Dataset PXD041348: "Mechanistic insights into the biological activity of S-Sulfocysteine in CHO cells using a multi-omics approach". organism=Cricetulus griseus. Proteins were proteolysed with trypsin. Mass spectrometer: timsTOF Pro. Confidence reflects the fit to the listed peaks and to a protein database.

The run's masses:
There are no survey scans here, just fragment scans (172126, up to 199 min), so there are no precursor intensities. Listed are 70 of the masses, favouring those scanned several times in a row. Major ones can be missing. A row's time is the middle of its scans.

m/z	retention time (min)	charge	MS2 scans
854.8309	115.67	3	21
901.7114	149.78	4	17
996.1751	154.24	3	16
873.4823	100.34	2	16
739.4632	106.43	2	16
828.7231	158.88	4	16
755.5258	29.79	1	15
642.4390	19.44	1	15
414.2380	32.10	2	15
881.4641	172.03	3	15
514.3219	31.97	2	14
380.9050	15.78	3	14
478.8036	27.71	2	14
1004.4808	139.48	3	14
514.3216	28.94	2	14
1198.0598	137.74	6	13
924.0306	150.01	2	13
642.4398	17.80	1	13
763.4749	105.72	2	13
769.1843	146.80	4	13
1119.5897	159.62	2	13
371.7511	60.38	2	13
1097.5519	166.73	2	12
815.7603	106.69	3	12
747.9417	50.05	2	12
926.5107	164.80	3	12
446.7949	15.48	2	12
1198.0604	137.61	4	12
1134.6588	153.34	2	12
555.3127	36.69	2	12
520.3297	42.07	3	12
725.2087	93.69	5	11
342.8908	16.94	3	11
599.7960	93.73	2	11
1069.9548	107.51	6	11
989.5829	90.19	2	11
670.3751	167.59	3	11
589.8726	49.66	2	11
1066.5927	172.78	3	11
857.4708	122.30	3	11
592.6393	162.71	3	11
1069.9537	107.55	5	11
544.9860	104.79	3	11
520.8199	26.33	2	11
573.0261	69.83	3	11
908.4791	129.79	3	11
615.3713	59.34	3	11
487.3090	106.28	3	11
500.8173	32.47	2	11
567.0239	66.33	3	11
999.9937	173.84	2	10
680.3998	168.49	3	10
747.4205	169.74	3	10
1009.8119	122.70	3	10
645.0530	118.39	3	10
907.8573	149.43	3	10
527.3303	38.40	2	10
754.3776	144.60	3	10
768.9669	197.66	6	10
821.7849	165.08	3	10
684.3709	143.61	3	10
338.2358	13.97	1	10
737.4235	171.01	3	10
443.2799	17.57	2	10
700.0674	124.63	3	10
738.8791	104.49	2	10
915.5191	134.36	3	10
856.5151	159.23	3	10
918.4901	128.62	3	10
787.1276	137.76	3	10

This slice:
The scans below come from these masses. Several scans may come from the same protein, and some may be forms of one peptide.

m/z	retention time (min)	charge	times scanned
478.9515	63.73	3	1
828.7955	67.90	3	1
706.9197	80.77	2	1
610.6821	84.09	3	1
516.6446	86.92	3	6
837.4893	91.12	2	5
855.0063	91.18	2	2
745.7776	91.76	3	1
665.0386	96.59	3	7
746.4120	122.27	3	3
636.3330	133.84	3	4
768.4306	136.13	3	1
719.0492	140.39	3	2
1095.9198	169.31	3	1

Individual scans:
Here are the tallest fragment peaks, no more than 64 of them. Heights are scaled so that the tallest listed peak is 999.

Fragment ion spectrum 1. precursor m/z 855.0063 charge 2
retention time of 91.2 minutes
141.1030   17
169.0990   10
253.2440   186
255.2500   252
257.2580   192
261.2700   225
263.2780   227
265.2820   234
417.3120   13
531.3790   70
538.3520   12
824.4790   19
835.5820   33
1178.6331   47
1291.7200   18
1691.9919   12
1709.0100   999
What each peak is: y2 (538.3520), y9 (1178.6331), y10 (1291.7200), b2 (531.3790), p (1709.0100)
Ranking: {"[TMTpro]-LIPAANTGESK[TMTpro]": 0.90}
From: 14-3-3 protein epsilon (LOC100753603, A0A8C2LRM9)

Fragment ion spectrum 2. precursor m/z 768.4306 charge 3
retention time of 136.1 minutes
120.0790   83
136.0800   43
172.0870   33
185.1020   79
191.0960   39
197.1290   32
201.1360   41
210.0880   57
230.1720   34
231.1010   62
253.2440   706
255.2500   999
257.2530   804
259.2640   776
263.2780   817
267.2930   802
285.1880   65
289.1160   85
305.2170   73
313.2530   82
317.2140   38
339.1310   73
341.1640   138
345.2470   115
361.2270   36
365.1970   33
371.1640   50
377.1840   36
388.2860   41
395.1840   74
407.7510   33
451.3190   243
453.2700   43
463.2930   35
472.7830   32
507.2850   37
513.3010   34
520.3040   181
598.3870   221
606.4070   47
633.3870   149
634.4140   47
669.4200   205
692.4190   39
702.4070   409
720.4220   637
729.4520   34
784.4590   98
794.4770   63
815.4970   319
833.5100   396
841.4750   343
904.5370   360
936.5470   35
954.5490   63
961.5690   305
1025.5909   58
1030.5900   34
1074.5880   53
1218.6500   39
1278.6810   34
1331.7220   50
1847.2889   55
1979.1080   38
What each peak is: y1 (451.3190), y2 (598.3870), y3 (669.4200), y4 (784.4590), y5 (841.4750), y6 (954.5490), y7 (1025.5909), y7 2+ (513.3010), b2 (520.3040), b3 (633.3870), b4 (720.4220), b5 (833.5100), b6 (904.5370), b7 (961.5690), b10 (1278.6810), y6-H2O (936.5470), b4-H2O (702.4070), b5-H2O (815.4970), b8-H2O (1030.5900), b11-H2O (1331.7220), imm. F (120.0790)
Ranking: {"[TMTpro]-SQLSLAGSTEALGDAFK[TMTpro]": 0.99}
From: LOW QUALITY PROTEIN: coiled-coil domain-containing protein 71L-like (LOC113835857, A0A9J7FZC5)

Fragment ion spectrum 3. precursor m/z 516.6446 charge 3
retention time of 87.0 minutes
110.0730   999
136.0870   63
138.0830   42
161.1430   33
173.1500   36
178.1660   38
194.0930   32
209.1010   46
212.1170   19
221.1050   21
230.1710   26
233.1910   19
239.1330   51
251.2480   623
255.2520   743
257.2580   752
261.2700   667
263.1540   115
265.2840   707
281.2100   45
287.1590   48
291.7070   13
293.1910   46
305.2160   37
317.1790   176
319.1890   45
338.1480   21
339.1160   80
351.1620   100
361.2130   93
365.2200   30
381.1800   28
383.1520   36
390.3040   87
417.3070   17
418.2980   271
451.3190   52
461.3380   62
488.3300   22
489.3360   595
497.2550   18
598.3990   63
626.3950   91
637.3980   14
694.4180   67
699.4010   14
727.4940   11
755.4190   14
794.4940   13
What each peak is: y1 (451.3190), y2 (637.3980), y3 (694.4180), b1 (418.2980), b2 (489.3360), b3 (626.3950), a1 (390.3040), a2 (461.3380), a3 (598.3990), int(AHE) (338.1480), imm. H (110.0730), tag ion (305.2160)
Ranking: {"[TMTpro]-LAHEVGWK[TMTpro]": 0.99}
From: Large ribosomal subunit protein uL13 (Rpl13a, A0A8C2MHF1)

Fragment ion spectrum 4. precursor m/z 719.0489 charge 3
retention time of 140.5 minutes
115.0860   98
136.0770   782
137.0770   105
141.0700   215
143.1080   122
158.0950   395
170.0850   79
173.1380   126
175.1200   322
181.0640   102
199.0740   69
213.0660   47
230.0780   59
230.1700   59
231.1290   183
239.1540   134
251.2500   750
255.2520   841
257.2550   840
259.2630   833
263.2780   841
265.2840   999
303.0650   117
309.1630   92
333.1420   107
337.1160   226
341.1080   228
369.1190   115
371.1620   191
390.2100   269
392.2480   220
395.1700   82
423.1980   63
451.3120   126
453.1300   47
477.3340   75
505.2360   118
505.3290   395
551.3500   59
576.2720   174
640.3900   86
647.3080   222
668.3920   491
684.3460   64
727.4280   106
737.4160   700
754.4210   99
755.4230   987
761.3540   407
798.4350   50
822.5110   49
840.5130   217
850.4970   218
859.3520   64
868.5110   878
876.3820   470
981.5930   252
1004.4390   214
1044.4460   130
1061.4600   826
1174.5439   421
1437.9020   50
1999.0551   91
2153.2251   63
What each peak is: y1 (175.1200), y3 (390.2100), y4 (505.2360), y5 (576.2720), y6 (647.3080), y7 (761.3540), y8 (876.3820), y9 (1004.4390), y10 (1061.4600), y11 (1174.5439), b1 (392.2480), b2 (505.3290), b3 (668.3920), b4 (755.4230), b5 (868.5110), b6 (981.5930), y1-NH3 (158.0950), y8-NH3 (859.3520), y10-NH3 (1044.4460), b4-H2O (737.4160), b5-H2O (850.4970), a2 (477.3340), a3 (640.3900), a4 (727.4280), a5 (840.5130), int(DN) (230.0780), imm. Y (136.0770)
Ranking: {"[TMTpro]-SIYSLILGQDNAADQSR": 0.99}
From: ER membrane protein complex subunit 3 (Emc3, G3GX34)

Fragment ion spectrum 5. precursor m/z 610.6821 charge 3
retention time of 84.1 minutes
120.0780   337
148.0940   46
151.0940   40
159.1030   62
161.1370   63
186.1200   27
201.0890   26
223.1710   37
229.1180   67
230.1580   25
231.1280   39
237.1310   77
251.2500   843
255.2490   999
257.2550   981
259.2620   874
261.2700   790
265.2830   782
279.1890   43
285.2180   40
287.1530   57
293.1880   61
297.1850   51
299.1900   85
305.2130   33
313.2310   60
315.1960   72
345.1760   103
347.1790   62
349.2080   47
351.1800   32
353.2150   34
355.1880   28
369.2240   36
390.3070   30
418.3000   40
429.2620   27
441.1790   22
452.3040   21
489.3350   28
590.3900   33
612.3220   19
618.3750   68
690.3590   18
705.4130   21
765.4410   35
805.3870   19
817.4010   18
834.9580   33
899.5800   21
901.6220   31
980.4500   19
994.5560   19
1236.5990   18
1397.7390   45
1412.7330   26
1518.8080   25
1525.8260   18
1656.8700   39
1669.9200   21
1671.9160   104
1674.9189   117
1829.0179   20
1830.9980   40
What each peak is: y10 (1412.7330), b1 (418.3000), b2 (489.3350), b3 (618.3750), b4 (765.4410), b7 (994.5560), b10 2+ (690.3590), y3-NH3 (705.4130), y3-NH3 2+ (353.2150), a1 (390.3070), a3 (590.3900), imm. F (120.0780), tag ion (305.2130)
Ranking: {"[TMTpro]-LAEFATGNDRK[TMTpro]": 0.65}
From: 14-3-3 protein epsilon (LOC100753603, A0A8C2LRM9), if the peptide is right

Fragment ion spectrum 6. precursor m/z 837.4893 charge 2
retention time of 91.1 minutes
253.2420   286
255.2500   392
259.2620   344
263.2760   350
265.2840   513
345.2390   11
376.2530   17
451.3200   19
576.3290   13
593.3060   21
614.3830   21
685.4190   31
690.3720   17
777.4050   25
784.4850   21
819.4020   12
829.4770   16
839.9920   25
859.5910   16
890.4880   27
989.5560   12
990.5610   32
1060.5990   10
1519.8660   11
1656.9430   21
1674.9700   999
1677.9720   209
What each peak is: y1 (451.3200), y2 (614.3830), y3 (685.4190), y4 (784.4850), b1 (376.2530), b3 (576.3290), b4 (690.3720), b5 (777.4050), b6 (890.4880), b7 (989.5560), b8 (1060.5990)
Ranking: {"[TMTpro]-AAENSLVAYK[TMTpro]": 0.90}
From: 14-3-3 protein epsilon (LOC100753603, A0A8C2LRM9)

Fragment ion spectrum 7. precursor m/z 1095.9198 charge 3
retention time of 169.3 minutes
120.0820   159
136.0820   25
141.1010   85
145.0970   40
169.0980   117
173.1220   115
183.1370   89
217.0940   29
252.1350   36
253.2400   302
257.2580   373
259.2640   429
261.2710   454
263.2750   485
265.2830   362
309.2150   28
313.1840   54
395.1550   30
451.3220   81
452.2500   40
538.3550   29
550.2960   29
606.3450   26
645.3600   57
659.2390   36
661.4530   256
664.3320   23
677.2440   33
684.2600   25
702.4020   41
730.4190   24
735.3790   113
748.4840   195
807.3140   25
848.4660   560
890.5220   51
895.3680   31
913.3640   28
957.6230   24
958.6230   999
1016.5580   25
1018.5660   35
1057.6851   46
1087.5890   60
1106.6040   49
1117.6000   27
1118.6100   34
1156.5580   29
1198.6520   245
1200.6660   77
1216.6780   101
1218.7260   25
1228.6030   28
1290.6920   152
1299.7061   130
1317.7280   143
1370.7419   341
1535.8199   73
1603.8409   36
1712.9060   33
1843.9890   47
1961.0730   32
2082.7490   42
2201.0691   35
What each peak is: no assignments
Ranking: no reliable match

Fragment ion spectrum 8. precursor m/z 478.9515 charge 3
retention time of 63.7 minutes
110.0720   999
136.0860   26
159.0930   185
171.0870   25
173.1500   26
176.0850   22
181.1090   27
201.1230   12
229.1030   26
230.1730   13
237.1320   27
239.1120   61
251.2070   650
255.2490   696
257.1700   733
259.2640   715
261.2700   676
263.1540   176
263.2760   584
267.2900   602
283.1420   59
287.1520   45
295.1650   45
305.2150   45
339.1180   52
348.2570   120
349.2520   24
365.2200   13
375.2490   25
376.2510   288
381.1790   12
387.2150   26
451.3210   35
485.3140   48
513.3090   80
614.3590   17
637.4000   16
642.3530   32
What each peak is: y1 (451.3210), y2 (637.4000), b1 (376.2510), b2 (513.3090), b3 (642.3530), a1 (348.2570), a2 (485.3140), a3 (614.3590), imm. H (110.0720), imm. W (159.0930), tag ion (305.2150)
Ranking: {"[TMTpro]-AHEVGWK[TMTpro]": 0.50}
From: Large ribosomal subunit protein uL13 (Rpl13a, A0A8C2MHF1), if the peptide is right

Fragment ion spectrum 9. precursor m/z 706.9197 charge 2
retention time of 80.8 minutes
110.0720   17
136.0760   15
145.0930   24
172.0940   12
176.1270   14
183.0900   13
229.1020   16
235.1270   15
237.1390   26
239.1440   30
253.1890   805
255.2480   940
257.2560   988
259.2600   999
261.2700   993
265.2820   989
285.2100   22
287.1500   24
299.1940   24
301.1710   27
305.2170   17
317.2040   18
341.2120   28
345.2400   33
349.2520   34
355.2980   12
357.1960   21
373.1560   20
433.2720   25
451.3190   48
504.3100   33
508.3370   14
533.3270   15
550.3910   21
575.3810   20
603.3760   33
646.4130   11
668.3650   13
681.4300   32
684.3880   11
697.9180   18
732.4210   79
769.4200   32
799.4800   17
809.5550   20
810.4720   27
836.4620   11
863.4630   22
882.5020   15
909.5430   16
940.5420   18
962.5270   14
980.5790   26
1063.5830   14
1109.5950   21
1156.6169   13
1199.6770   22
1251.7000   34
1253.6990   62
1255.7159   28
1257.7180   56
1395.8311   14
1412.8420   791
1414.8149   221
What each peak is: y1 (451.3190), y2 (550.3910), y3 (681.4300), y4 (810.4720), y5 (909.5430), y6 (980.5790), b1 (433.2720), b2 (504.3100), b3 (603.3760), b4 (732.4210), b5 (863.4630), b6 (962.5270), a3 (575.3810), p-H2O 2+ (697.9180), p (1412.8420), tag ion (305.2170)
Ranking: {"[TMTpro]-QAVEMVK[TMTpro]": 0.90}
From: Heat shock 70 kDa protein 13 (Hspa13, A0A9J7FYI4)

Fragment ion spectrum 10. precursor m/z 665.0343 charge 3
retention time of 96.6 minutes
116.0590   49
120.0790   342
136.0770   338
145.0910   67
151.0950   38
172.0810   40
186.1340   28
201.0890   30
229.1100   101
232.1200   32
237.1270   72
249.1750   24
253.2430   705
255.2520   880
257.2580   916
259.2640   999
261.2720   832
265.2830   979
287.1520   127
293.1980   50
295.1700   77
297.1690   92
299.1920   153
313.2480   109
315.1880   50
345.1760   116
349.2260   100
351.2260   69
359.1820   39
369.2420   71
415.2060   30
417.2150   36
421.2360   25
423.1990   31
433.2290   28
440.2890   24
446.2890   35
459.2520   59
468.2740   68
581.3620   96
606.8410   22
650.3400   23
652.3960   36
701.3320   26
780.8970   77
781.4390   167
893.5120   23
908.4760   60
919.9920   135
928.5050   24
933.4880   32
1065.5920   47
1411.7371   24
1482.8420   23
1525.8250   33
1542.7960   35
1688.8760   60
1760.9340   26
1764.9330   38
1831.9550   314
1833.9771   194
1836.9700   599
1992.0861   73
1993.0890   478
What each peak is: y5 (893.5120), y7 (1065.5920), y8 2+ (606.8410), y11 (1525.8250), b1 (468.2740), b2 (581.3620), b3 (652.3960), b4 (781.4390), b5 (928.5050), b11 (1542.7960), a1 (440.2890), p (1993.0890), imm. F (120.0790), imm. Y (136.0770)
Ranking: {"[TMTpro]-YLAEFATGNDRK[TMTpro]": 0.90}
From: 14-3-3 protein epsilon (LOC100753603, A0A8C2LRM9)

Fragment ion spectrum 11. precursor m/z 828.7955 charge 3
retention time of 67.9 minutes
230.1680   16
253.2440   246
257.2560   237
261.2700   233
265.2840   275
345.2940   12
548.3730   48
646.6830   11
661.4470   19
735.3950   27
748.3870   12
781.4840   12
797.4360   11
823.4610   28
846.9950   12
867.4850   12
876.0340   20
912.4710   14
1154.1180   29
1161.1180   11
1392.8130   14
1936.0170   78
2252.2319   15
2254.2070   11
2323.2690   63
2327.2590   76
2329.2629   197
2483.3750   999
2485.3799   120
What each peak is: y2 (548.3730), b4 (735.3950), b7 (1392.8130), b11 2+ (912.4710)
Ranking: {"[TMTpro]-NSQTPQK[TMTpro]DDSNLPK[TMTpro]": 0.90}
From: Heat shock 70 kDa protein 13 (Hspa13, A0A9J7FYI4)

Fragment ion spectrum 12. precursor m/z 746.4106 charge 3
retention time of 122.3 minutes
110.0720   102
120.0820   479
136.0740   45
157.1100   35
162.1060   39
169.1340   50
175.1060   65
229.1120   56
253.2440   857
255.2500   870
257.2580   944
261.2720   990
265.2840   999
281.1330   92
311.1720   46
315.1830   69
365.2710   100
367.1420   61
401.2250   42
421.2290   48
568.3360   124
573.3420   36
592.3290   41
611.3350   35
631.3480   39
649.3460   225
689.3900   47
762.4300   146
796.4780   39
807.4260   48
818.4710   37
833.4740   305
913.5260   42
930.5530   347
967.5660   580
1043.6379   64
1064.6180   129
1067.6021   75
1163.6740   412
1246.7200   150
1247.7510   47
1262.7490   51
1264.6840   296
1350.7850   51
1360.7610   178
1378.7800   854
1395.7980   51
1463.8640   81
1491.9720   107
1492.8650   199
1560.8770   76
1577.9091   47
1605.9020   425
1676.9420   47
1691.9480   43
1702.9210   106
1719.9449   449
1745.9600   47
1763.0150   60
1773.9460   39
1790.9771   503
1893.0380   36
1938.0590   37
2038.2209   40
What each peak is: y8 (930.5530), y9 (1043.6379), y16 (1790.9771), b4 (649.3460), b5 (762.4300), b6 (833.4740), y8-NH3 (913.5260), y16-NH3 (1773.9460), b4-H2O (631.3480), imm. H (110.0720)
Ranking: {"[TMTpro]-AASDIAMTELPPTHPIRL": 0.50}
From: 14-3-3 protein epsilon (LOC100753603, A0A8C2LRM9), if the peptide is right

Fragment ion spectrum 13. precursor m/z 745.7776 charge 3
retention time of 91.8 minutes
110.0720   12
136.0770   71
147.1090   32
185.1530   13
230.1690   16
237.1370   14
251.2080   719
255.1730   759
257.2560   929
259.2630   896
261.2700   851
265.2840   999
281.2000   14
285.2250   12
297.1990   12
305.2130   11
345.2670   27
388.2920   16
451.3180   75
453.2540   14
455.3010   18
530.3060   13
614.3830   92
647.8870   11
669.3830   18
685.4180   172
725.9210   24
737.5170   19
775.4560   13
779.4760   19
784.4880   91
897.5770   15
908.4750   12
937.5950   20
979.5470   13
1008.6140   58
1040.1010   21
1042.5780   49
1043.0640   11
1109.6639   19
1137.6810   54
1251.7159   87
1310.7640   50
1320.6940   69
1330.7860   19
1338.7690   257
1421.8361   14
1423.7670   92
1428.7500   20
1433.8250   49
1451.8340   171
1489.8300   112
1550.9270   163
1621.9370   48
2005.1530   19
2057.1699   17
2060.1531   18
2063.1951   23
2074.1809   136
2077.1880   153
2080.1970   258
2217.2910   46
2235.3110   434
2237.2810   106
Relative to scan 6, the neutral mass is about 561.35 Da heavier. Recurring here: that scan's y1, y2, y3 and y4. Shifted by that mass: scan 6's b1 to 937.5950 (b3 here), b3 to 1137.6810 (b5 here), b4 to 1251.7159 (b6 here), b6 to 1451.8340 (b8 here), b8 to 1621.9370 (b10 here).
What each peak is: y1 (451.3180), y2 (614.3830), y3 (685.4180), y4 (784.4880), y5 (897.5770), b1 (737.5170), b3 (937.5950), b5 (1137.6810), b6 (1251.7159), b8 (1451.8340), b10 (1621.9370), b8-H2O (1433.8250), p (2235.3110), imm. Y (136.0770), tag ion (305.2130)
Ranking: {"[TMTpro]-K[TMTpro]EAAENSLVAYK[TMTpro]": 0.99}
From: 14-3-3 protein epsilon (LOC100753603, A0A8C2LRM9)

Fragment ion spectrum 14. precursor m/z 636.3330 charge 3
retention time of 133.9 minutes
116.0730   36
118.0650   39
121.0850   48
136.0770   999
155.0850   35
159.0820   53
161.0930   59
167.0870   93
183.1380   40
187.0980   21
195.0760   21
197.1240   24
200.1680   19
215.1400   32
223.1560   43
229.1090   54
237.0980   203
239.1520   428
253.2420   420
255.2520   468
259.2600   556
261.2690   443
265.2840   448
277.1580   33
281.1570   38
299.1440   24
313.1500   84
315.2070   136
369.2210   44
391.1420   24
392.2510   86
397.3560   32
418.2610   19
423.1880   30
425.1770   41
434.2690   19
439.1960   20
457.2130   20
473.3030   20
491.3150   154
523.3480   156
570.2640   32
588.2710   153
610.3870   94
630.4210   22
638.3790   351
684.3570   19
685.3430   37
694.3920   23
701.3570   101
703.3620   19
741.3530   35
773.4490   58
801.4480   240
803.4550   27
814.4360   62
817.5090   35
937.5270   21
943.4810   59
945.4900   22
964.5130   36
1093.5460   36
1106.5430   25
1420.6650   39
What each peak is: y5 (588.2710), y6 (701.3570), y7 (814.4360), y8 (943.4810), y9 (1106.5430), b1 (392.2510), b2 (491.3150), b3 (638.3790), b4 (801.4480), b5 (964.5130), b6 (1093.5460), y4-NH3 2+ (229.1090), y5-H2O (570.2640), b2-H2O (473.3030), a3 (610.3870), a4 (773.4490), imm. Y (136.0770)
Ranking: {"[TMTpro]-SVFYYEILNSPDR": 0.99}
From: 14-3-3 protein epsilon (LOC100753603, A0A8C2LRM9)

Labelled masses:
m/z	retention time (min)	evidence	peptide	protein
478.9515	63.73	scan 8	[TMTpro]-AHEVGWK[TMTpro] (only a guess)	Rpl13a, if the peptide is right
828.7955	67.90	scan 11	[TMTpro]-NSQTPQK[TMTpro]DDSNLPK[TMTpro]	Hspa13
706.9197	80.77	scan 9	[TMTpro]-QAVEMVK[TMTpro]	Hspa13
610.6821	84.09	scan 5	[TMTpro]-LAEFATGNDRK[TMTpro] (uncertain)	14-3-3 protein epsilon (A0A8C2LRM9), if the peptide is right
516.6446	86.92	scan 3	[TMTpro]-LAHEVGWK[TMTpro]	Rpl13a
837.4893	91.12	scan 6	[TMTpro]-AAENSLVAYK[TMTpro]	14-3-3 protein epsilon (A0A8C2LRM9)
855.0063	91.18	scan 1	[TMTpro]-LIPAANTGESK[TMTpro]	14-3-3 protein epsilon (A0A8C2LRM9)
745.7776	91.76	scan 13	[TMTpro]-K[TMTpro]EAAENSLVAYK[TMTpro]	14-3-3 protein epsilon (A0A8C2LRM9)
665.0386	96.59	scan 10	[TMTpro]-YLAEFATGNDRK[TMTpro]	14-3-3 protein epsilon (A0A8C2LRM9)
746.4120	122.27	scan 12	[TMTpro]-AASDIAMTELPPTHPIRL (only a guess)	14-3-3 protein epsilon (A0A8C2LRM9), if the peptide is right
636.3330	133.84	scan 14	[TMTpro]-SVFYYEILNSPDR	14-3-3 protein epsilon (A0A8C2LRM9)
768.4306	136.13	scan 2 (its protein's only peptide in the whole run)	[TMTpro]-SQLSLAGSTEALGDAFK[TMTpro]	LOW QUALITY PROTEIN: coiled-coil domain-containing protein 71L-like (A0A9J7FZC5) (rests on one peptide)
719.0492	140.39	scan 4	[TMTpro]-SIYSLILGQDNAADQSR	Emc3
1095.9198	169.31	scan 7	no label	-

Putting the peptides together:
- Scans 1, 6, 10, 13 and 14: 5 peptides of 14-3-3 protein epsilon (LOC100753603, A0A8C2LRM9). These scans cover residues 108-118, 131-153 and 178-190 of its 255 residues. Scans 5 and 12 may belong here too.
- Scans 9 and 11: 2 peptides of Heat shock 70 kDa protein 13 (Hspa13, A0A9J7FYI4). These scans cover residues 290-296 and 317-330 of its 471 residues.